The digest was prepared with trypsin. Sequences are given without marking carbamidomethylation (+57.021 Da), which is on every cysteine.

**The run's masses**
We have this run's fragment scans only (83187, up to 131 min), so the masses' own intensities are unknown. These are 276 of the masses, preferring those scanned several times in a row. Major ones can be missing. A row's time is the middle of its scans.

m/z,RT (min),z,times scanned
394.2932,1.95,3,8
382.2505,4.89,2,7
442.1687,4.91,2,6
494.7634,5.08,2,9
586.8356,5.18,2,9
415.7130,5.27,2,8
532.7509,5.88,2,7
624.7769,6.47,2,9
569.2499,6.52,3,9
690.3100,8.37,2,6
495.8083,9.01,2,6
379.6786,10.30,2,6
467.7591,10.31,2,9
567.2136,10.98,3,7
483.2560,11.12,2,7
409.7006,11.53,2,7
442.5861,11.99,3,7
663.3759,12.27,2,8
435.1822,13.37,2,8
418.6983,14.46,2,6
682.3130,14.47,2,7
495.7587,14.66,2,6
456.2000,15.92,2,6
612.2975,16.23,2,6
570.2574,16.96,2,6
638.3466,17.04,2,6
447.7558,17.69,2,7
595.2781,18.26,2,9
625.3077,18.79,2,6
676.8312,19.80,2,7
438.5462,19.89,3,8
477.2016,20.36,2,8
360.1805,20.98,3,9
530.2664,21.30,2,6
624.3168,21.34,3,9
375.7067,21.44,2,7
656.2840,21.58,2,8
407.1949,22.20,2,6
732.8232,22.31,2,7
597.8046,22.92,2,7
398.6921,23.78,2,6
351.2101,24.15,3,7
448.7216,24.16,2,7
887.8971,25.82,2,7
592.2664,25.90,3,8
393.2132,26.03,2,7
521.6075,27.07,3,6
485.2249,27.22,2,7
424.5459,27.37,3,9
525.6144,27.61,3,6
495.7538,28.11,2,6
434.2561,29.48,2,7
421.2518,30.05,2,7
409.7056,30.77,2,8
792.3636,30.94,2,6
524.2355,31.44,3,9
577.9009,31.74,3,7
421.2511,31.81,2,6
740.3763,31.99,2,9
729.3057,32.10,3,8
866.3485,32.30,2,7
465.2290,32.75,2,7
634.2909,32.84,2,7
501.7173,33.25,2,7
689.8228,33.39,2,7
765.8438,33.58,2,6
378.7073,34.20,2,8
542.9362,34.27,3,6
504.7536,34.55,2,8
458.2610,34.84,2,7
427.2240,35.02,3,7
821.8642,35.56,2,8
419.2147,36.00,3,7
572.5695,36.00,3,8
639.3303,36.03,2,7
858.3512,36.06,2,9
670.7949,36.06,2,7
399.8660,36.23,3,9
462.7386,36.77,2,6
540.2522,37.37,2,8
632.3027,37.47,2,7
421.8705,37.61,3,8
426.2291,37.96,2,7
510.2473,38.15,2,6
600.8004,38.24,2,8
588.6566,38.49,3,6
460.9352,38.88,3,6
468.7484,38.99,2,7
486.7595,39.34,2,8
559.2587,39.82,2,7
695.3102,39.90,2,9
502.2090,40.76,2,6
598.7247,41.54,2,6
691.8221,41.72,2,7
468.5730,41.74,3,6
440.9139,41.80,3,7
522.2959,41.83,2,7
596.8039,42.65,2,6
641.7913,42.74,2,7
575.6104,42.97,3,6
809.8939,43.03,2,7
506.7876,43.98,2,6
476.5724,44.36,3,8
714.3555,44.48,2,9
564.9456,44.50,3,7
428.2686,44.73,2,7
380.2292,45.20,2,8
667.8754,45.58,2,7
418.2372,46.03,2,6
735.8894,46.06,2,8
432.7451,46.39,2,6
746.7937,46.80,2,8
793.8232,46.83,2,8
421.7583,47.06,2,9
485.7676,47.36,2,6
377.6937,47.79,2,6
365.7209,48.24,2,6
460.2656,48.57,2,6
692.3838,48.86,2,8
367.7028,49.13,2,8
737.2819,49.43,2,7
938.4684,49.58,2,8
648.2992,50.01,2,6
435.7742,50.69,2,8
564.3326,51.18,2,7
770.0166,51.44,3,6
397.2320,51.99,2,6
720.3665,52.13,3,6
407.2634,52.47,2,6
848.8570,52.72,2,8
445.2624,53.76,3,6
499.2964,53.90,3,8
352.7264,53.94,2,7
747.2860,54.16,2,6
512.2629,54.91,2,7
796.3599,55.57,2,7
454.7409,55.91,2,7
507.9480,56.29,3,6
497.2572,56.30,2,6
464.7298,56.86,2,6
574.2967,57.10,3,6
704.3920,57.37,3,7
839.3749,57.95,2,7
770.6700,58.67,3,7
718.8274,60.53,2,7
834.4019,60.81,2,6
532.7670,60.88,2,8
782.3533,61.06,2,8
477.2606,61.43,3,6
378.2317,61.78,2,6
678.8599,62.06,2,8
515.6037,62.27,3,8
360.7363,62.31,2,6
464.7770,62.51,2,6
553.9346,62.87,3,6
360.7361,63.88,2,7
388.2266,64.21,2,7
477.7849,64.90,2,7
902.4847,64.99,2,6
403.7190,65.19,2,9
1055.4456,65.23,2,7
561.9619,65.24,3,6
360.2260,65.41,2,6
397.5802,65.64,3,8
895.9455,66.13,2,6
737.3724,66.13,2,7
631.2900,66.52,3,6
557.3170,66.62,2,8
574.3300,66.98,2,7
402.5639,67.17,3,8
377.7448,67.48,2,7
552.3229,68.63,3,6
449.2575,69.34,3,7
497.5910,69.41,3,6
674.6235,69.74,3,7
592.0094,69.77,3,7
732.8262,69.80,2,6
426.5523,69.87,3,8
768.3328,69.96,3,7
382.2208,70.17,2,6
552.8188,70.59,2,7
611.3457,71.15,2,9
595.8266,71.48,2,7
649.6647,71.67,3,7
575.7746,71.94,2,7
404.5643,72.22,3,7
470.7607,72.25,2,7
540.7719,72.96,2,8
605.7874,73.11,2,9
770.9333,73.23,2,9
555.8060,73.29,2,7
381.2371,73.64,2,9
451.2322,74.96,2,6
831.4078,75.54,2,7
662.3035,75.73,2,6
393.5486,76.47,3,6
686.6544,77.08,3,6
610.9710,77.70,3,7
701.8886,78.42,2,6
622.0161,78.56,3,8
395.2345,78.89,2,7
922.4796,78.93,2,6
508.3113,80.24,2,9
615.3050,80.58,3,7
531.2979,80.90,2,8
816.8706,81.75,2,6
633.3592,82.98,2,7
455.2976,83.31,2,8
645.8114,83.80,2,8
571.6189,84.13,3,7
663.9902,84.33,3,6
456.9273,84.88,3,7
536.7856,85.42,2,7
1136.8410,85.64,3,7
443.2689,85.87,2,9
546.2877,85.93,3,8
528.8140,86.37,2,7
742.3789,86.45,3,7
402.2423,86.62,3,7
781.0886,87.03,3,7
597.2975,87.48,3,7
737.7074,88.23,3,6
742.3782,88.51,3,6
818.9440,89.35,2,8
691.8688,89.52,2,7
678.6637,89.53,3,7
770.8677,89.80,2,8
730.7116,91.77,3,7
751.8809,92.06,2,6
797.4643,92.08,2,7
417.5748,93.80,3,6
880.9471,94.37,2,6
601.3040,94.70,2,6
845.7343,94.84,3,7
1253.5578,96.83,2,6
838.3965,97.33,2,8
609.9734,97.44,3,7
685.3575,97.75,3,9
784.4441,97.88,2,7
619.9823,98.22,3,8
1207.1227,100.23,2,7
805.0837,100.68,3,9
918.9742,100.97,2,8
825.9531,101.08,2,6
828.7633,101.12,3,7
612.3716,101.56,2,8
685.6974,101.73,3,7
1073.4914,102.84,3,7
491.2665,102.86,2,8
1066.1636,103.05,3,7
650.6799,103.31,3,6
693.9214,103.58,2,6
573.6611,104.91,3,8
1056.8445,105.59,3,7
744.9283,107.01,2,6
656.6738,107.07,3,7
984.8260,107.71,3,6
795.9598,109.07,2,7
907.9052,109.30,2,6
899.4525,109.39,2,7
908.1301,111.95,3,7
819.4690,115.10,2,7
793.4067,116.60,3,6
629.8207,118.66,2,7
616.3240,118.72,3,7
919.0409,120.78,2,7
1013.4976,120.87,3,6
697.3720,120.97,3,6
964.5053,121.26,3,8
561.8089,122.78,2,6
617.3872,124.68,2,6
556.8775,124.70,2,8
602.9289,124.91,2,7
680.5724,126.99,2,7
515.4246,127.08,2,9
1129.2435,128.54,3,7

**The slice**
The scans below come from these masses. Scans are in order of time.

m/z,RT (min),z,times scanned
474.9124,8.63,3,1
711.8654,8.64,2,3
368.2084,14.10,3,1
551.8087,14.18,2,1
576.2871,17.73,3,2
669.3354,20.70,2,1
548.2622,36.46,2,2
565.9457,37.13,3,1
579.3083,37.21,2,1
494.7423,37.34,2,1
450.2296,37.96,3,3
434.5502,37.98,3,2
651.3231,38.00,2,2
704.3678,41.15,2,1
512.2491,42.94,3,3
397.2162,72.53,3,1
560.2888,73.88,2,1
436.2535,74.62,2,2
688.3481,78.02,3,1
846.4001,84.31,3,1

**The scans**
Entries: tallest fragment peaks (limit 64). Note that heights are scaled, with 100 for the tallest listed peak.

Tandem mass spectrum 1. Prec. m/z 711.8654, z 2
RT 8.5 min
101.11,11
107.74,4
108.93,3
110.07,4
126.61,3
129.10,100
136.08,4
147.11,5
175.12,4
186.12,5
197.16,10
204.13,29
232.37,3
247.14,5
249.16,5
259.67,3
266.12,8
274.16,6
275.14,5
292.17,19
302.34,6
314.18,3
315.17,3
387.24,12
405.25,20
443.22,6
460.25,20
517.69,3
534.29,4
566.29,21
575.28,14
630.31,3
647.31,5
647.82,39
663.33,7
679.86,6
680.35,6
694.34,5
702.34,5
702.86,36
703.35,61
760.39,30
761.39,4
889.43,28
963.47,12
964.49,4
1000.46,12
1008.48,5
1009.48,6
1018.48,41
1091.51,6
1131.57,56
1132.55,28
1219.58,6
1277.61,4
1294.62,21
Top hit: KYIEEGKDQQGK (confidence 0.99)
Fragment assignments:
| m/z | ion |
|---|---|
| 129.10 | y(1)-H2O |
| 703.35 | prec-NH3(2+) |
| 1131.57 | y(10) |
| 1018.48 | y(9) |
| 647.82 | y(11)(2+) |
| 702.86 | prec-H2O(2+) |
| 760.39 | y(7) |
| 204.13 | y(2) |
| 889.43 | y(8) |
| 1294.62 | y(11) |
| 566.29 | y(10)(2+) |
| 460.25 | y(4) |
| 405.25 | b(3) |
| 292.17 | b(2) |
| 575.28 | y(5) |
| 963.47 | b(8) |
| 387.24 | b(3)-H2O |
| 1000.46 | y(9)-H2O |
| 101.11 | a(1) |
| 663.33 | b(5) |
| 274.16 | b(2)-H2O |
| 1219.58 | b(10) |
| 443.22 | y(4)-NH3 |
| 702.34 | b(6)-H2O |
| 275.14 | b(2)-NH3 |
| 186.12 | y(2)-H2O |
| 147.11 | y(1) |
| 534.29 | b(4) |
| 136.08 | imm. Y |
| 1277.61 | y(11)-NH3 |
| 314.18 | y(3)-H2O |
| 315.17 | y(3)-NH3 |
| 630.31 | b(11)-NH3(2+) |

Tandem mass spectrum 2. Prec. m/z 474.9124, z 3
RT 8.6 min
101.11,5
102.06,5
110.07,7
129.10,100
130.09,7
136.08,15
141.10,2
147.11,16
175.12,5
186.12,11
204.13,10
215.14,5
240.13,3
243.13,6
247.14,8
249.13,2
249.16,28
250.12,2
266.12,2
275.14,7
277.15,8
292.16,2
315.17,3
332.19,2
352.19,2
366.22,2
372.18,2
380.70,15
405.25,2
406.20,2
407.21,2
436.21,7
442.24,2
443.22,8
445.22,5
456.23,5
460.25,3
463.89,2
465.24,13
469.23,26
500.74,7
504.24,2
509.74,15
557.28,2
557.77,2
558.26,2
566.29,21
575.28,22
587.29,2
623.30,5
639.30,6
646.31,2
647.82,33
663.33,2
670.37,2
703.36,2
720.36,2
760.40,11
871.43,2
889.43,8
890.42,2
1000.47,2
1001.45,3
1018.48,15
Same neutral mass as scan 1, at another charge and at about the same time. Recurring here: scan 1's y(2), y(4), y(5), y(7), y(8), y(9), y(10)(2+) and y(11)(2+).
Top hit: KYIEEGKDQQGK (confidence 0.99)
Fragment assignments:
| m/z | ion |
|---|---|
| 129.10 | y(1)-H2O |
| 647.82 | y(11)(2+) |
| 249.16 | int(YI-CO) |
| 469.23 | prec-NH3(3+) |
| 575.28 | y(5) |
| 566.29 | y(10)(2+) |
| 147.11 | y(1) |
| 380.70 | y(7)(2+) |
| 509.74 | y(9)(2+) |
| 1018.48 | y(9) |
| 136.08 | imm. Y |
| 760.40 | y(7) |
| 186.12 | y(2)-H2O |
| 204.13 | y(2) |
| 277.15 | int(YI) |
| 889.43 | y(8) |
| 443.22 | y(4)-NH3 |
| 500.74 | y(9)-H2O(2+) |
| 130.09 | y(1)-NH3 |
| 275.14 | b(2)-NH3 |
| 436.21 | y(8)-H2O(2+) |
| 639.30 | y(11)-NH3(2+) |
| 243.13 | int(IE) |
| 101.11 | a(1) |
| 445.22 | y(8)(2+) |
| 102.06 | imm. E |
| 215.14 | int(IE-CO) |
| 460.25 | y(4) |
| 315.17 | y(3)-NH3 |
| 1001.45 | y(9)-NH3 |
| 352.19 | y(6)(2+) |
| 557.77 | y(10)-NH3(2+) |
| 558.26 | y(5)-NH3 |
| 1000.47 | y(9)-H2O |
| 406.20 | int(YIE) |
| 703.36 | y(6) |
| 332.19 | y(3) |
| 372.18 | y(7)-NH3(2+) |
| 405.25 | b(3) |
| 871.43 | y(8)-H2O |
| 720.36 | b(6) |
| 663.33 | b(5) |
| 646.31 | b(5)-NH3 |
| 292.16 | b(2) |
| 442.24 | y(4)-H2O |

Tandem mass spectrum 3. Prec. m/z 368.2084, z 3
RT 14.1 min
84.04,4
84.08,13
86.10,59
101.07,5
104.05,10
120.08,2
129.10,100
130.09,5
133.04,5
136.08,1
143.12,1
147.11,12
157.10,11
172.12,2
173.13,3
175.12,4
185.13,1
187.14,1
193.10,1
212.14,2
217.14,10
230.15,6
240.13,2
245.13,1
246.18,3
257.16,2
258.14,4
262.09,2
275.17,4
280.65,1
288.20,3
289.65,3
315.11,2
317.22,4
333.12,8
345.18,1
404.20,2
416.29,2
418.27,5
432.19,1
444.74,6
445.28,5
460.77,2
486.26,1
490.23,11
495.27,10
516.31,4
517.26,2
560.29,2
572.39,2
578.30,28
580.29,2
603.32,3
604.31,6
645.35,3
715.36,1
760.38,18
Top hit: ITKDEAGLQK (confidence 0.99)
Fragment assignments:
| m/z | ion |
|---|---|
| 129.10 | y(1)-H2O |
| 86.10 | imm. L/I |
| 760.38 | y(7) |
| 84.08 | imm. K-NH3 |
| 147.11 | y(1) |
| 495.27 | y(9)(2+) |
| 444.74 | y(8)(2+) |
| 130.09 | y(1)-NH3 |
| 445.28 | y(4) |
| 101.07 | imm. Q |
| 258.14 | y(2)-NH3 |
| 516.31 | y(5) |
| 84.04 | imm. E-H2O |
| 275.17 | y(2) |
| 645.35 | y(6) |
| 257.16 | y(2)-H2O |
| 715.36 | b(7) |
| 187.14 | a(2) |
| 486.26 | y(9)-H2O(2+) |
| 345.18 | int(TKD) |

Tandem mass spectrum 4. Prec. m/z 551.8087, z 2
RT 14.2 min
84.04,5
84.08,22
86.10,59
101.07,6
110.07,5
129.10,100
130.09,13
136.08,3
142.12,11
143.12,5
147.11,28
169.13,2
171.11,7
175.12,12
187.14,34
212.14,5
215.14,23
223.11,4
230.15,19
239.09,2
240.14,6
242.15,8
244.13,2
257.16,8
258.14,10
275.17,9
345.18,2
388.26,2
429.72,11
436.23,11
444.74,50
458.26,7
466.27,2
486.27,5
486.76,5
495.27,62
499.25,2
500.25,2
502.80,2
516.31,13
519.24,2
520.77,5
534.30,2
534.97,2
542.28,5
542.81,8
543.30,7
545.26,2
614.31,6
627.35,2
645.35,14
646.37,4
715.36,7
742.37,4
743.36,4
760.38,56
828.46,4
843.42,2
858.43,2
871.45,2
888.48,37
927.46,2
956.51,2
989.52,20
The same neutral mass as scan 3, at another charge and at about the same time. The peaks in common include that scan's b(7), y(1), y(2), y(5), y(6), y(7), y(8)(2+) and y(9)(2+).
Top hit: ITKDEAGLQK (confidence 0.99)
Fragment assignments:
| m/z | ion |
|---|---|
| 129.10 | y(1)-H2O |
| 495.27 | y(9)(2+) |
| 86.10 | imm. L/I |
| 760.38 | y(7) |
| 444.74 | y(8)(2+) |
| 888.48 | y(8) |
| 187.14 | a(2) |
| 147.11 | y(1) |
| 215.14 | b(2) |
| 84.08 | imm. K-NH3 |
| 989.52 | y(9) |
| 230.15 | int(TK) |
| 645.35 | y(6) |
| 130.09 | y(1)-NH3 |
| 516.31 | y(5) |
| 436.23 | y(8)-NH3(2+) |
| 258.14 | y(2)-NH3 |
| 275.17 | y(2) |
| 542.81 | prec-H2O(2+) |
| 257.16 | y(2)-H2O |
| 242.15 | int(LQ) |
| 171.11 | int(GL) |
| 458.26 | b(4) |
| 715.36 | b(7) |
| 543.30 | prec-NH3(2+) |
| 101.07 | imm. Q |
| 143.12 | int(GL-CO) |
| 212.14 | int(TK-H2O) |
| 486.27 | y(9)-H2O(2+) |
| 486.76 | y(9)-NH3(2+) |
| 84.04 | imm. E-H2O |
| 742.37 | y(7)-H2O |
| 871.45 | y(8)-NH3 |
| 627.35 | y(6)-H2O |
| 244.13 | int(KD) |
| 345.18 | int(TKD) |
| 956.51 | b(9) |
| 388.26 | y(3) |

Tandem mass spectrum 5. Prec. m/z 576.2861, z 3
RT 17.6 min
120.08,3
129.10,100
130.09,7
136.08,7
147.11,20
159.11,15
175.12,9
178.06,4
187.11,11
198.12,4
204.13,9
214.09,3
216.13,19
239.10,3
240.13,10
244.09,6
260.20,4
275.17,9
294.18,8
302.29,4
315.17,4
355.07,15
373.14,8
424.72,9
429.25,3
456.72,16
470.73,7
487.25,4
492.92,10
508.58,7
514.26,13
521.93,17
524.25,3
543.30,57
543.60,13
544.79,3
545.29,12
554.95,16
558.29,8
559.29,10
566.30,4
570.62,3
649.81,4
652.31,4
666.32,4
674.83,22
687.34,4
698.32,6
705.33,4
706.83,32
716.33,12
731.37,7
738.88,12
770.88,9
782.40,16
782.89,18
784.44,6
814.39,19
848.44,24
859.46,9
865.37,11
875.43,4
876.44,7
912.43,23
Top hit: VSKNEEKPVQM(ox)M(ox)FK (confidence 0.99)
Fragment assignments:
| m/z | ion |
|---|---|
| 129.10 | y(1)-H2O |
| 706.83 | y(11)(2+) |
| 848.44 | y(7)-CH4SO |
| 912.43 | y(7) |
| 674.83 | y(11)-CH4SO(2+) |
| 147.11 | y(1) |
| 814.39 | y(13)(2+) |
| 456.72 | y(7)(2+) |
| 782.40 | y(13)-CH4SO(2+) |
| 554.95 | prec-CH4SO(3+) |
| 159.11 | a(2) |
| 514.26 | y(12)(3+) |
| 738.88 | y(12)-CH4SO(2+) |
| 187.11 | b(2) |
| 424.72 | y(7)-CH4SO(2+) |
| 770.88 | y(12)(2+) |
| 558.29 | b(5) |
| 373.14 | int(NEE) |
| 294.18 | y(2) |
| 130.09 | y(1)-NH3 |
| 698.32 | y(11)-NH3(2+) |
| 652.31 | y(5)-CH4SO |
| 687.34 | b(6) |
| 649.81 | y(10)(2+) |
| 570.62 | prec-NH3(3+) |
| 524.25 | y(4)-CH4SO |
| 120.08 | imm. F |

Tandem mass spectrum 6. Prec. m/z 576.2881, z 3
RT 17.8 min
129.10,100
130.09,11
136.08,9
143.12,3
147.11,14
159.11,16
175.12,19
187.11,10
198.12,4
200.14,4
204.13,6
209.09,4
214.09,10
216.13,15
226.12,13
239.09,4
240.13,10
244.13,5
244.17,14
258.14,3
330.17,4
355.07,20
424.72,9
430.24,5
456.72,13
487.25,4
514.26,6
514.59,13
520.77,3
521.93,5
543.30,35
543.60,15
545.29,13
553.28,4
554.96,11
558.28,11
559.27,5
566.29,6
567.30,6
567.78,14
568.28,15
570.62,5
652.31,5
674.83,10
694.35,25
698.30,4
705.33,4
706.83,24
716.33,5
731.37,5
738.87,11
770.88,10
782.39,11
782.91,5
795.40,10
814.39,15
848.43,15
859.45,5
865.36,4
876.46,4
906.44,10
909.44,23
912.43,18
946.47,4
Same precursor as scan 5 and at about the same time. A modification may sit on another residue here, which would move the fragments between the two sites. Shared peaks include that scan's b(5), y(1), y(7), y(7)(2+), y(11)(2+), y(12)(2+), y(12)(3+) and y(13)(2+).
Top hit: VSKNEEKPVQM(diox)MFK (confidence 0.60) or VSKNEEKPVQMM(diox)FK (confidence 0.30)
Localization is not certain.
Fragment assignments (first sequence):
| m/z | ion |
|---|---|
| 129.10 | y(1)-H2O |
| 706.83 | y(11)(2+) |
| 912.43 | y(7) |
| 159.11 | a(2) |
| 814.39 | y(13)(2+) |
| 147.11 | y(1) |
| 456.72 | y(7)(2+) |
| 130.09 | y(1)-NH3 |
| 558.28 | b(5) |
| 187.11 | b(2) |
| 770.88 | y(12)(2+) |
| 514.26 | y(12)(3+) |
| 570.62 | prec-NH3(3+) |
| 520.77 | y(8)(2+) |

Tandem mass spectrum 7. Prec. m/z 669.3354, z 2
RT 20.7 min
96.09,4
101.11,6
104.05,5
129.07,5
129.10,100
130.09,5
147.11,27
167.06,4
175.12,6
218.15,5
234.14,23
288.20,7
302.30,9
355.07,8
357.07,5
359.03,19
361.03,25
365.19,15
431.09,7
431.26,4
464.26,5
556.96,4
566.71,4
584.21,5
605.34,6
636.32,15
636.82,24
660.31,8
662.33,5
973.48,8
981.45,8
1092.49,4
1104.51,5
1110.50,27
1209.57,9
Top hit: KVEEESTAVMSK (confidence 0.99)
Fragment assignments:
| m/z | ion |
|---|---|
| 129.10 | y(1)-H2O |
| 1110.50 | y(10) |
| 147.11 | y(1) |
| 234.14 | y(2) |
| 365.19 | y(3) |
| 1209.57 | y(11) |
| 981.45 | y(9) |
| 973.48 | b(9) |
| 101.11 | a(1) |
| 104.05 | imm. M |
| 130.09 | y(1)-NH3 |
| 1104.51 | b(10) |
| 464.26 | y(4) |
| 1092.49 | y(10)-H2O |

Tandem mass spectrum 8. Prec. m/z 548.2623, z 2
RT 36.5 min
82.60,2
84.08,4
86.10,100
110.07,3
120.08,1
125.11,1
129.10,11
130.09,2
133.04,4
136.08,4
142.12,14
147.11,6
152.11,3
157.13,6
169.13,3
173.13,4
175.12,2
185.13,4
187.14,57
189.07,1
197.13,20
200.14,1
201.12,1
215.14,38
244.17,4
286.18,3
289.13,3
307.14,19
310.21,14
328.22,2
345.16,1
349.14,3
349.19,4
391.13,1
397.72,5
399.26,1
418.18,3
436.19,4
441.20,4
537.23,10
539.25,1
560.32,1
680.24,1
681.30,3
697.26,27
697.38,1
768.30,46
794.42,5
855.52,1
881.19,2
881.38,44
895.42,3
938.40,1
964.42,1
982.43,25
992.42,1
Top hit: ITLACTECK (confidence 0.99)
Fragment assignments:
| m/z | ion |
|---|---|
| 86.10 | imm. L/I |
| 187.14 | a(2) |
| 768.30 | y(6) |
| 881.38 | y(7) |
| 215.14 | b(2) |
| 697.26 | y(5) |
| 982.43 | y(8) |
| 197.13 | b(2)-H2O |
| 307.14 | y(2) |
| 310.21 | b(3)-H2O |
| 129.10 | y(1)-H2O |
| 537.23 | y(4) |
| 147.11 | y(1) |
| 157.13 | int(LA-CO) |
| 185.13 | int(LA) |
| 436.19 | y(3) |
| 84.08 | imm. K-NH3 |
| 133.04 | imm. C(cam) |
| 441.20 | y(7)(2+) |
| 286.18 | int(TLA) |
| 289.13 | y(2)-H2O |
| 418.18 | y(3)-H2O |
| 349.14 | y(5)(2+) |
| 130.09 | y(1)-NH3 |
| 328.22 | b(3) |
| 964.42 | y(8)-H2O |
| 391.13 | int(CTE) |
| 399.26 | b(4) |
| 345.16 | int(LAC) |
| 680.24 | y(5)-NH3 |

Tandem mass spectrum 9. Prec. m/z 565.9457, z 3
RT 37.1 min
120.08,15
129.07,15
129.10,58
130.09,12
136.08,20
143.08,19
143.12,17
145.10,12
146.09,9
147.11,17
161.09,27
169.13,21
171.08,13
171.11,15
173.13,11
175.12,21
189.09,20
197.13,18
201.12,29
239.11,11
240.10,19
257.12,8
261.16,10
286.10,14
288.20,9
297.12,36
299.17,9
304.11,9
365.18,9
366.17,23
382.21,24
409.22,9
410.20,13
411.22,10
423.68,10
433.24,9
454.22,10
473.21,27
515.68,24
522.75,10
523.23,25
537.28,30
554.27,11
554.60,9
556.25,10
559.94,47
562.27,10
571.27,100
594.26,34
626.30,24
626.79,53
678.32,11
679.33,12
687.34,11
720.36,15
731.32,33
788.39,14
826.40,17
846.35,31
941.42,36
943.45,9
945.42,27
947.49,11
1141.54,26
Top hit: QQGLQPVVDHATCSR (confidence 0.99)
Fragment assignments:
| m/z | ion |
|---|---|
| 571.27 | y(10)(2+) |
| 626.79 | y(11)-NH3(2+) |
| 559.94 | prec-H2O(3+) |
| 297.12 | b(3)-NH3 |
| 594.26 | y(5) |
| 731.32 | y(6) |
| 846.35 | y(7) |
| 537.28 | b(5)-H2O |
| 945.42 | y(8) |
| 473.21 | y(8)(2+) |
| 1141.54 | y(10) |
| 523.23 | y(4) |
| 626.30 | y(11)-H2O(2+) |
| 366.17 | y(6)(2+) |
| 169.13 | int(PV-CO) |
| 175.12 | y(1) |
| 240.10 | b(2)-NH3 |
| 197.13 | int(PV) |
| 143.12 | int(GL-CO) |
| 720.36 | y(13)(2+) |
| 171.11 | int(GL) |
| 410.20 | b(4)-NH3 |
| 239.11 | b(2)-H2O |
| 947.49 | b(9)-H2O |
| 411.22 | int(PVVD) |
| 562.27 | y(10)-H2O(2+) |
| 423.68 | y(7)(2+) |
| 522.75 | y(9)(2+) |
| 409.22 | b(4)-H2O |
| 299.17 | int(QGL) |
| 257.12 | b(2) |

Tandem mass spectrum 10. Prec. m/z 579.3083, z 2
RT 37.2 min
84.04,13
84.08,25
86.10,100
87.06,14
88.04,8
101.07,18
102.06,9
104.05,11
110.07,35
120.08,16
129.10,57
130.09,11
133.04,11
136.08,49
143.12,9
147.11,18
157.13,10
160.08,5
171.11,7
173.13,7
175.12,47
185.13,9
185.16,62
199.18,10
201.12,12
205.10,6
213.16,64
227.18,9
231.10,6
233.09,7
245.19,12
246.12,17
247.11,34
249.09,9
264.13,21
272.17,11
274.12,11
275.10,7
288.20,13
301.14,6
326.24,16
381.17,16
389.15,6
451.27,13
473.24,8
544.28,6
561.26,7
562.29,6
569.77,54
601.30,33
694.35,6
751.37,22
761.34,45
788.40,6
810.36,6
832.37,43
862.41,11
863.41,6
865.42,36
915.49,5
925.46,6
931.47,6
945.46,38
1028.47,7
Top hit: VILACGASNPR (confidence 0.99)
Fragment assignments:
| m/z | ion |
|---|---|
| 86.10 | imm. L/I |
| 213.16 | b(2) |
| 185.16 | a(2) |
| 175.12 | y(1) |
| 761.34 | y(7) |
| 832.37 | y(8) |
| 945.46 | y(9) |
| 601.30 | y(6) |
| 264.13 | y(5)-NH3(2+) |
| 381.17 | y(7)(2+) |
| 326.24 | b(3) |
| 87.06 | imm. N |
| 133.04 | imm. C(cam) |
| 272.17 | y(2) |
| 199.18 | int(IL-CO) |
| 157.13 | int(LA-CO) |
| 185.13 | int(LA) |
| 227.18 | int(IL) |
| 544.28 | y(5) |

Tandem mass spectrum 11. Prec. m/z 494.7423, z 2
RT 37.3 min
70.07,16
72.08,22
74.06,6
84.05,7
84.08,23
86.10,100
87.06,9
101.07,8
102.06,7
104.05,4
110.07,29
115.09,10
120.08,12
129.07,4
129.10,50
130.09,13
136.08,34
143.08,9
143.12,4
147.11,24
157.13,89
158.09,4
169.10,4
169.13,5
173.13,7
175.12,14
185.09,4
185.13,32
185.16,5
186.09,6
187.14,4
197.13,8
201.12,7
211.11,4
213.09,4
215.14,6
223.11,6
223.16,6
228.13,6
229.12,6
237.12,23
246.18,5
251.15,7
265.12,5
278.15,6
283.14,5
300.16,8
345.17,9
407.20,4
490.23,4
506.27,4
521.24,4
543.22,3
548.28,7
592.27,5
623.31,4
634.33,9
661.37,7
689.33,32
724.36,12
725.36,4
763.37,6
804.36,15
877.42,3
Top hit: AIDPANMEK (confidence 0.98)
Fragment assignments:
| m/z | ion |
|---|---|
| 86.10 | imm. L/I |
| 157.13 | a(2) |
| 129.10 | y(1)-H2O |
| 185.13 | b(2) |
| 689.33 | y(6) |
| 147.11 | y(1) |
| 84.08 | imm. K-NH3 |
| 70.07 | imm. P |
| 804.36 | y(7) |
| 130.09 | y(1)-NH3 |
| 345.17 | y(6)(2+) |
| 87.06 | imm. N |
| 300.16 | b(3) |
| 84.05 | imm. E-H2O |
| 102.06 | imm. E |
| 201.12 | int(ID-CO) |
| 186.09 | int(AN) |
| 229.12 | int(ID) |
| 283.14 | int(PAN) |
| 592.27 | y(5) |
| 158.09 | int(AN-CO) |
| 521.24 | y(4) |
| 104.05 | imm. M |
| 169.10 | int(PA) |
| 407.20 | y(3) |
| 213.09 | int(DP) |
| 185.09 | int(DP-CO) |
| 543.22 | int(PANME) |

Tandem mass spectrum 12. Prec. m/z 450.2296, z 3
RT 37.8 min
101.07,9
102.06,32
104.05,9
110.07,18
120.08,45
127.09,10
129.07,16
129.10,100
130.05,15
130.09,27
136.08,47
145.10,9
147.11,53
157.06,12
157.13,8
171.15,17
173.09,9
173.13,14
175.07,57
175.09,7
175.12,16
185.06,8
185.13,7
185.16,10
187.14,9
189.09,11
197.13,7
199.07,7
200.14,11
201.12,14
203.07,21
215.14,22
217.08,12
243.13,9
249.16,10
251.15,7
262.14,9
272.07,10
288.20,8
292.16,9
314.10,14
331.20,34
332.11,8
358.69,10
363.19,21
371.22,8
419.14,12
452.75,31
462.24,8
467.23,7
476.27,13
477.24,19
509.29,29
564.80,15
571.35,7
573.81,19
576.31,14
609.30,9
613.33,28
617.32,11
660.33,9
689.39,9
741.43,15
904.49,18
Top hit: DSEIYKHLTDK (confidence 0.99)
Fragment assignments:
| m/z | ion |
|---|---|
| 129.10 | y(1)-H2O |
| 175.07 | a(2) |
| 147.11 | y(1) |
| 136.08 | imm. Y |
| 102.06 | imm. E |
| 452.75 | y(7)(2+) |
| 509.29 | y(8)(2+) |
| 613.33 | y(5) |
| 130.09 | y(1)-NH3 |
| 215.14 | int(LT) |
| 203.07 | b(2) |
| 363.19 | y(3) |
| 573.81 | y(9)(2+) |
| 904.49 | y(7) |
| 110.07 | imm. H |
| 564.80 | y(9)-H2O(2+) |
| 741.43 | y(6) |
| 314.10 | b(3)-H2O |
| 476.27 | y(4) |
| 217.08 | int(SE) |
| 189.09 | int(SE-CO) |
| 243.13 | int(EI) |
| 187.14 | int(LT-CO) |
| 292.16 | int(YK) |
| 173.09 | y(3)-H2O(2+) |
| 262.14 | y(2) |
| 185.06 | b(2)-H2O |
| 371.22 | y(6)(2+) |
| 332.11 | b(3) |
| 199.07 | int(SE-H2O) |
| 197.13 | int(LT-H2O) |
| 251.15 | int(HL) |
| 467.23 | int(HLTD) |

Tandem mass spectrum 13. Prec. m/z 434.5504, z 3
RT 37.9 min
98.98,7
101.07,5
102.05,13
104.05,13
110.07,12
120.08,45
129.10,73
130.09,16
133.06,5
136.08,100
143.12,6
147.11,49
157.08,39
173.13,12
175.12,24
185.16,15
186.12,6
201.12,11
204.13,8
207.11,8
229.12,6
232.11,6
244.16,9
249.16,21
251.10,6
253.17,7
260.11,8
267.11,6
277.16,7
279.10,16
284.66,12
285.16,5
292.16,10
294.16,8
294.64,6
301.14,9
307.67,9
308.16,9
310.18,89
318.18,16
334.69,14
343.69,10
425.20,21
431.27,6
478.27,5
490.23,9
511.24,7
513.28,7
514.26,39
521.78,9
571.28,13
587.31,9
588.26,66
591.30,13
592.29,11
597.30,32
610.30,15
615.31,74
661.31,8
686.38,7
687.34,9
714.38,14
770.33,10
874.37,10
Top hit: LREDTVYDYK (confidence 0.99)
Fragment assignments:
| m/z | ion |
|---|---|
| 136.08 | imm. Y |
| 310.18 | y(2) |
| 615.31 | b(5) |
| 129.10 | y(1)-H2O |
| 588.26 | y(4) |
| 147.11 | y(1) |
| 514.26 | b(4) |
| 597.30 | b(5)-H2O |
| 425.20 | y(3) |
| 130.09 | y(1)-NH3 |
| 279.10 | int(YD) |
| 714.38 | b(6) |
| 102.05 | imm. E |
| 173.13 | int(TV-CO) |
| 201.12 | int(TV) |
| 292.16 | y(2)-H2O |
| 687.34 | y(5) |
| 587.31 | a(5) |
| 308.16 | b(5)(2+) |
| 253.17 | b(2)-NH3 |
| 686.38 | a(6) |
| 251.10 | int(YD-CO) |
| 294.64 | y(4)(2+) |

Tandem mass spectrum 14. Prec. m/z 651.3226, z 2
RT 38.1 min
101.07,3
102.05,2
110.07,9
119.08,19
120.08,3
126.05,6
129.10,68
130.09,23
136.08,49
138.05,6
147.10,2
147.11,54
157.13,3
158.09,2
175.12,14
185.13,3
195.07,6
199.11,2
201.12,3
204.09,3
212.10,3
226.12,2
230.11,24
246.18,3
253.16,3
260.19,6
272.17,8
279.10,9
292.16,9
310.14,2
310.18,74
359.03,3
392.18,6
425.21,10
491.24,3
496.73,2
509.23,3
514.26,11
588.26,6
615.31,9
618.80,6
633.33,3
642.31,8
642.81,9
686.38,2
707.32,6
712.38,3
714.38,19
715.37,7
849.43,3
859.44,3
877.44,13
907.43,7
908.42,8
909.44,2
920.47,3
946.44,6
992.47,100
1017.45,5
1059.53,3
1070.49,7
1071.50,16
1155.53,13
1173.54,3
Same neutral mass as scan 13, in a different charge state and at about the same time. Shared peaks include that scan's b(4), b(5), b(6), y(1), y(2), y(3) and y(4).
Top hit: LREDTVYDYK (confidence 0.99)
Fragment assignments:
| m/z | ion |
|---|---|
| 992.47 | b(8) |
| 310.18 | y(2) |
| 129.10 | y(1)-H2O |
| 147.11 | y(1) |
| 136.08 | imm. Y |
| 130.09 | y(1)-NH3 |
| 714.38 | b(6) |
| 877.44 | b(7) |
| 1155.53 | b(9) |
| 514.26 | b(4) |
| 425.21 | y(3) |
| 615.31 | b(5) |
| 279.10 | int(YD) |
| 292.16 | y(2)-H2O |
| 642.81 | prec-NH3(2+) |
| 642.31 | prec-H2O(2+) |
| 588.26 | y(4) |
| 253.16 | b(2)-NH3 |
| 201.12 | int(TV) |
| 859.44 | b(7)-H2O |
| 496.73 | b(8)(2+) |
| 102.05 | imm. E |
| 686.38 | a(6) |

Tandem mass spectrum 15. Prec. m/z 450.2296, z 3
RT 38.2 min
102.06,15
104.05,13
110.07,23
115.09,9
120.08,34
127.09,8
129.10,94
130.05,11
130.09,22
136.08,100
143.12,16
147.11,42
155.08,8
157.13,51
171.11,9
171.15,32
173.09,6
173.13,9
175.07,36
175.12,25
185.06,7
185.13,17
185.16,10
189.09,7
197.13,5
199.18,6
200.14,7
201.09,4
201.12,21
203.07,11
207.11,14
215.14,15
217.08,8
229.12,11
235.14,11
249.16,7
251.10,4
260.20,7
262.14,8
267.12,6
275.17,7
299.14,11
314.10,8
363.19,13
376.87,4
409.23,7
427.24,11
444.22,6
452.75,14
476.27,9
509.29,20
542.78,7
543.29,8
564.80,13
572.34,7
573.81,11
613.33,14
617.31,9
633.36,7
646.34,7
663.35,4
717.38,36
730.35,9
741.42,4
The same precursor as scan 12 and at about the same time. The peaks in common include scan 12's y(2), y(3), y(4), y(5), y(6), y(7)(2+), y(8)(2+) and y(9)(2+).
Top hit: DSEIYKHLTDK (confidence 0.99)
Fragment assignments:
| m/z | ion |
|---|---|
| 136.08 | imm. Y |
| 129.10 | y(1)-H2O |
| 147.11 | y(1) |
| 175.07 | a(2) |
| 110.07 | imm. H |
| 130.09 | y(1)-NH3 |
| 509.29 | y(8)(2+) |
| 102.06 | imm. E |
| 613.33 | y(5) |
| 452.75 | y(7)(2+) |
| 564.80 | y(9)-H2O(2+) |
| 363.19 | y(3) |
| 573.81 | y(9)(2+) |
| 203.07 | b(2) |
| 476.27 | y(4) |
| 314.10 | b(3)-H2O |
| 262.14 | y(2) |
| 185.06 | b(2)-H2O |
| 173.09 | y(3)-H2O(2+) |
| 444.22 | prec-H2O(3+) |
| 741.42 | y(6) |

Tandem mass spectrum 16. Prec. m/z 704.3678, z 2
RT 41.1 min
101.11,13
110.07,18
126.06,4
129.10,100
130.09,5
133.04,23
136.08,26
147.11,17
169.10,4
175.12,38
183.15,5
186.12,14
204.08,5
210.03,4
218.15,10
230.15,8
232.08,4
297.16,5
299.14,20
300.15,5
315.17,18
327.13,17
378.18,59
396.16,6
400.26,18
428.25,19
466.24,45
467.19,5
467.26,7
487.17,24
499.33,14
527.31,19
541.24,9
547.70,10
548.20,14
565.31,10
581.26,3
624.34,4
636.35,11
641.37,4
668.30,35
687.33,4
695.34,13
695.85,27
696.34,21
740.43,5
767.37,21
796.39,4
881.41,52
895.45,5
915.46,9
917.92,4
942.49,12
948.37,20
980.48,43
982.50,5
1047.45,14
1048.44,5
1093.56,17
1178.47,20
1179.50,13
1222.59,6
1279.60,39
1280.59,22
Top hit: KGEIVNVSDGYAR (confidence 0.99)
Fragment assignments:
| m/z | ion |
|---|---|
| 881.41 | y(8) |
| 466.24 | y(4) |
| 980.48 | y(9) |
| 175.12 | y(1) |
| 668.30 | y(6) |
| 695.85 | prec-NH3(2+) |
| 136.08 | imm. Y |
| 767.37 | y(7) |
| 428.25 | b(4) |
| 527.31 | b(5) |
| 400.26 | a(4) |
| 315.17 | b(3) |
| 1093.56 | y(10) |
| 186.12 | b(2) |
| 499.33 | a(5) |
| 101.11 | a(1) |
| 942.49 | b(9) |
| 1222.59 | y(11) |
| 740.43 | b(7) |
| 297.16 | b(3)-H2O |
| 300.15 | int(GEI) |
| 641.37 | b(6) |
| 624.34 | b(6)-NH3 |
| 169.10 | b(2)-NH3 |
| 581.26 | y(5) |

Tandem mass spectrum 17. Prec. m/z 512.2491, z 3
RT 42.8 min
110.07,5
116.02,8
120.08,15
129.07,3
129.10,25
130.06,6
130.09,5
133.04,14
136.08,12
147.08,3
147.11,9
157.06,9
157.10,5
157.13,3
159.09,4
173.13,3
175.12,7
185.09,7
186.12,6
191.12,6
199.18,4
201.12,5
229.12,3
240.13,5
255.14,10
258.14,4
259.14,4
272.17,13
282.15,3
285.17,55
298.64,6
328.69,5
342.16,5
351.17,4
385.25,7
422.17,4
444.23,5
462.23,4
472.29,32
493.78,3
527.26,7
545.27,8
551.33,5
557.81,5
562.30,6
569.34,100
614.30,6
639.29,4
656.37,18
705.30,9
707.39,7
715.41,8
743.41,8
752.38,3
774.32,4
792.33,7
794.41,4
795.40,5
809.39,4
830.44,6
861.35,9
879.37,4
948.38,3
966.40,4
Top hit: KEWTCSSSPSLPR (confidence 0.99)
Fragment assignments:
| m/z | ion |
|---|---|
| 569.34 | y(5) |
| 285.17 | y(5)(2+) |
| 472.29 | y(4) |
| 656.37 | y(6) |
| 133.04 | imm. C(cam) |
| 272.17 | y(2) |
| 255.14 | y(2)-NH3 |
| 861.35 | b(7)-H2O |
| 705.30 | b(5) |
| 545.27 | b(4) |
| 743.41 | y(7) |
| 175.12 | y(1) |
| 385.25 | y(3) |
| 792.33 | b(6) |
| 185.09 | int(SP) |
| 527.26 | b(4)-H2O |
| 830.44 | y(8) |
| 157.10 | int(SP-CO) |
| 201.12 | int(SL) |
| 328.69 | y(6)(2+) |
| 240.13 | b(2)-H2O |
| 444.23 | b(3) |
| 551.33 | y(5)-H2O |
| 879.37 | b(7) |
| 966.40 | b(8) |
| 159.09 | imm. W |
| 258.14 | b(2) |
| 639.29 | y(11)(2+) |
| 774.32 | b(6)-H2O |
| 173.13 | int(SL-CO) |
| 948.38 | b(8)-H2O |

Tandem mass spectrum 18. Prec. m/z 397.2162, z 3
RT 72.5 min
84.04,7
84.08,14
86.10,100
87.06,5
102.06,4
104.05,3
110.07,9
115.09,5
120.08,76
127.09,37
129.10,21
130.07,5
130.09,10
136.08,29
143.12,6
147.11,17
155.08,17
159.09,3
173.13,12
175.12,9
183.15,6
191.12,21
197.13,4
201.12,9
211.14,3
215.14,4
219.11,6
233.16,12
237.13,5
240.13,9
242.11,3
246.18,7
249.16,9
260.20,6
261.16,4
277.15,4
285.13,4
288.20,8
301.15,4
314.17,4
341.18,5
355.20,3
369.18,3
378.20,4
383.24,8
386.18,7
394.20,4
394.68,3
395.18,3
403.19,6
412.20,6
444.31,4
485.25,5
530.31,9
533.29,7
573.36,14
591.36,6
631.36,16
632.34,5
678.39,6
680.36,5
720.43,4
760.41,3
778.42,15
Top hit: GPGSIFTFHVK (confidence 0.99)
Fragment assignments:
| m/z | ion |
|---|---|
| 86.10 | imm. L/I |
| 120.08 | imm. F |
| 127.09 | a(2) |
| 129.10 | y(1)-H2O |
| 147.11 | y(1) |
| 155.08 | b(2) |
| 631.36 | y(5) |
| 778.42 | y(6) |
| 84.08 | imm. K-NH3 |
| 233.16 | int(IF-CO) |
| 173.13 | int(SI-CO) |
| 130.09 | y(1)-NH3 |
| 110.07 | imm. H |
| 201.12 | int(SI) |
| 530.31 | y(4) |
| 383.24 | y(3) |
| 386.18 | int(TFH) |
| 246.18 | y(2) |
| 485.25 | int(TFHV) |
| 237.13 | int(HV) |
| 261.16 | int(IF) |
| 285.13 | int(FH) |
| 242.11 | int(PGS) |
| 355.20 | int(PGSI) |
| 760.41 | y(6)-H2O |

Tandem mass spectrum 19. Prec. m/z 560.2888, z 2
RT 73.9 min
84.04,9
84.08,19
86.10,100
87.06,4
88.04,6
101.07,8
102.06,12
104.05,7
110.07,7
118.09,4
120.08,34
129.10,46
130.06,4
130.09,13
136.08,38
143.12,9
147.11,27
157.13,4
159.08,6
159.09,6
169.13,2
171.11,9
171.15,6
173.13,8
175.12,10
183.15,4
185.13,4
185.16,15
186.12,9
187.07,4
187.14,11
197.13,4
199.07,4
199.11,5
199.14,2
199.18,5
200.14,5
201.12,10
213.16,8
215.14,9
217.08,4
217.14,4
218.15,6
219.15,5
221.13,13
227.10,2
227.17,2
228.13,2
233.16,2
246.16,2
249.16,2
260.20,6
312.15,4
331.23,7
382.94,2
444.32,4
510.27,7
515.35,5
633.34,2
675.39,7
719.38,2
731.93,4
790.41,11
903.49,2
Top hit: ESLDCALALK (confidence 0.99)
Fragment assignments:
| m/z | ion |
|---|---|
| 86.10 | imm. L/I |
| 129.10 | y(1)-H2O |
| 147.11 | y(1) |
| 84.08 | imm. K-NH3 |
| 130.09 | y(1)-NH3 |
| 102.06 | a(1) |
| 790.41 | y(7) |
| 84.04 | imm. E-H2O |
| 675.39 | y(6) |
| 331.23 | y(3) |
| 88.04 | imm. D |
| 260.20 | y(2) |
| 515.35 | y(5) |
| 217.08 | b(2) |
| 199.07 | b(2)-H2O |
| 444.32 | y(4) |
| 312.15 | b(3)-H2O |
| 903.49 | y(8) |

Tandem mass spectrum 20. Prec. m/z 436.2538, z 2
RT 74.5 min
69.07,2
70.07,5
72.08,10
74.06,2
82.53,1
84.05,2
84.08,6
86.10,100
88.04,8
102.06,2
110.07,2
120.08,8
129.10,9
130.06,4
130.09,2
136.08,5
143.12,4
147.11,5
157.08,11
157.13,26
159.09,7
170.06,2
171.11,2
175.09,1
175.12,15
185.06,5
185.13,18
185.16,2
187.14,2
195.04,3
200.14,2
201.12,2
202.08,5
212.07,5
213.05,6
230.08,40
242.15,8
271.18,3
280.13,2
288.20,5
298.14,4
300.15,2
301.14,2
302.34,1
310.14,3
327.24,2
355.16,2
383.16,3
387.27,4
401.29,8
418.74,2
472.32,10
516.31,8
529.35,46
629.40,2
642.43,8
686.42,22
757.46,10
Top hit: DNLQILR (confidence 0.85)
Fragment assignments:
| m/z | ion |
|---|---|
| 86.10 | imm. L/I |
| 529.35 | y(4) |
| 230.08 | b(2) |
| 175.12 | y(1) |
| 401.29 | y(3) |
| 242.15 | int(LQ) |
| 88.04 | a(1) |
| 642.43 | y(5) |
| 213.05 | b(2)-NH3 |
| 202.08 | a(2) |
| 212.07 | b(2)-H2O |
| 288.20 | y(2) |
| 271.18 | y(2)-NH3 |
| 84.05 | imm. Q-NH3 |

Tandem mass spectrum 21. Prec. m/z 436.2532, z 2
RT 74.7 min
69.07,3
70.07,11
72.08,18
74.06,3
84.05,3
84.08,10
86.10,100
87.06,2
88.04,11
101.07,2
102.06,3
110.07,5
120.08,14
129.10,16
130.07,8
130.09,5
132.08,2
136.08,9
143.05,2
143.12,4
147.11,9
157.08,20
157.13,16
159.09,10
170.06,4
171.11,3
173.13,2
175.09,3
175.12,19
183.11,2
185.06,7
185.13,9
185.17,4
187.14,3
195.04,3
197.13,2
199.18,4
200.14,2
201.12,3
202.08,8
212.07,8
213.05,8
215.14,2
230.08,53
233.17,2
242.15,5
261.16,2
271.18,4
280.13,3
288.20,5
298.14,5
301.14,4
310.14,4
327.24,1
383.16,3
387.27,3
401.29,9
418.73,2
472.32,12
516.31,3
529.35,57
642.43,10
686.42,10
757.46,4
The same precursor as scan 20 and at about the same time. The peaks in common include that scan's b(2), y(1), y(2), y(3), y(4) and y(5).
Top hit: DNLQILR (confidence 0.85)
Fragment assignments:
| m/z | ion |
|---|---|
| 86.10 | imm. L/I |
| 529.35 | y(4) |
| 230.08 | b(2) |
| 175.12 | y(1) |
| 88.04 | a(1) |
| 642.43 | y(5) |
| 401.29 | y(3) |
| 213.05 | b(2)-NH3 |
| 212.07 | b(2)-H2O |
| 202.08 | a(2) |
| 288.20 | y(2) |
| 242.15 | int(LQ) |
| 271.18 | y(2)-NH3 |
| 84.05 | imm. Q-NH3 |
| 87.06 | imm. N |
| 101.07 | imm. Q |

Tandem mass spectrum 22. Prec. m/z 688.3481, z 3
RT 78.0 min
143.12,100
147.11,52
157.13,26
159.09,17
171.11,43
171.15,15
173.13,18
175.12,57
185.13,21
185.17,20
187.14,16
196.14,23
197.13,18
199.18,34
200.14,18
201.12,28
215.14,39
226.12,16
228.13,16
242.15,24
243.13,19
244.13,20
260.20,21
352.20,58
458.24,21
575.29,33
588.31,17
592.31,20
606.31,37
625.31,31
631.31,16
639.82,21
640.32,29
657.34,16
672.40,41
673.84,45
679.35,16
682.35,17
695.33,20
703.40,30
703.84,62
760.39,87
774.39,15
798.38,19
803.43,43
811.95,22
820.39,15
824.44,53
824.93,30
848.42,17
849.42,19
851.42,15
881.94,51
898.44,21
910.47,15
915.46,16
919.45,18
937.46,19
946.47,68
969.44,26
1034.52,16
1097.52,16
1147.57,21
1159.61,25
Top hit: GIEDKLQEAYPDWSVRR at M+1 (confidence 0.99)
Fragment assignments:
| m/z | ion |
|---|---|
| 143.12 | a(2) |
| 760.39 | y(12)(2+) |
| 946.47 | y(15)(2+) |
| 703.84 | y(11)(2+) |
| 352.20 | y(5)(2+) |
| 175.12 | y(1) |
| 824.44 | y(13)(2+) |
| 881.94 | y(14)(2+) |
| 171.11 | b(2) |
| 215.14 | int(IE-CO) |
| 575.29 | y(9)(2+) |
| 703.40 | y(5) |
| 640.32 | y(10)(2+) 13C |
| 242.15 | int(LQ) |
| 458.24 | y(7)(2+) |
| 1147.57 | b(10) |
| 898.44 | y(7)-NH3 |
| 639.82 | y(10)(2+) |
| 695.33 | y(11)-NH3(2+) |
| 244.13 | int(DK) |
| 937.46 | y(15)-H2O(2+) |
| 243.13 | int(IE) |
| 159.09 | imm. W |
| 682.35 | prec-NH3(3+) |
| 631.31 | y(10)-NH3(2+) |

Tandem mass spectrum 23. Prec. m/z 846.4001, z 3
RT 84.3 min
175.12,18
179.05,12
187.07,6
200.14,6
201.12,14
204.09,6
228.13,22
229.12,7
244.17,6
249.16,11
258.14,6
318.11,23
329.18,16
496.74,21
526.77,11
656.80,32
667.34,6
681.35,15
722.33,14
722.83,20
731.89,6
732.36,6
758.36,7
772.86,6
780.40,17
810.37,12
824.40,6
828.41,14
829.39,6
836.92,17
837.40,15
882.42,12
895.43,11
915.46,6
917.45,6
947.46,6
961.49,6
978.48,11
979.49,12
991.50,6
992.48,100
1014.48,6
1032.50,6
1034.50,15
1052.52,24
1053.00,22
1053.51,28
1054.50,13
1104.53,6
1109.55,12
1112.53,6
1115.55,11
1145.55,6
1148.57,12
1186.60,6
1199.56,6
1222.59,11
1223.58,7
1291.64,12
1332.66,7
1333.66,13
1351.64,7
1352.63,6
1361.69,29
Top hit: ADMLGADKIHMEMVPDFSGKGER at M+3 (confidence 0.99)
Fragment assignments:
| m/z | ion |
|---|---|
| 992.48 | y(9) |
| 656.80 | b(12)(2+) |
| 1053.51 | b(10) 13C |
| 1052.52 | b(10) |
| 318.11 | b(3) |
| 496.74 | y(9)(2+) |
| 722.83 | b(13)(2+) 13C |
| 175.12 | y(1) |
| 780.40 | y(7) |
| 1034.50 | b(10)-H2O |
| 722.33 | b(13)(2+) |
| 810.37 | y(14)(2+) |
| 526.77 | b(10)(2+) |
| 1222.59 | y(11) |
| 895.43 | y(8) |
| 1223.58 | y(22)-NH3(2+) |
| 1351.64 | y(12) |
| 915.46 | b(9) |
| 187.07 | b(2) |

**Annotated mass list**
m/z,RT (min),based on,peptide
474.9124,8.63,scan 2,KYIEEGKDQQGK
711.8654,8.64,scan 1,KYIEEGKDQQGK
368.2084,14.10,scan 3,ITKDEAGLQK
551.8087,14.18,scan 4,ITKDEAGLQK
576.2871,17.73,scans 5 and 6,VSKNEEKPVQM(ox)M(ox)FK
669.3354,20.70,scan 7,KVEEESTAVMSK
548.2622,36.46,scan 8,ITLACTECK
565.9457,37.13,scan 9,QQGLQPVVDHATCSR
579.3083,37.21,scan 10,VILACGASNPR
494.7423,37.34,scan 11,AIDPANMEK
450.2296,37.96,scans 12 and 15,DSEIYKHLTDK
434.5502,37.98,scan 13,LREDTVYDYK
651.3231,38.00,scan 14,LREDTVYDYK
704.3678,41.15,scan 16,KGEIVNVSDGYAR
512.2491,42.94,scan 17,KEWTCSSSPSLPR
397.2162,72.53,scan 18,GPGSIFTFHVK
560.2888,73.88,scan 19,ESLDCALALK
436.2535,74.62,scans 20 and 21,DNLQILR
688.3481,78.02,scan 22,GIEDKLQEAYPDWSVRR at M+1
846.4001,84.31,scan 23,ADMLGADKIHMEMVPDFSGKGER at M+3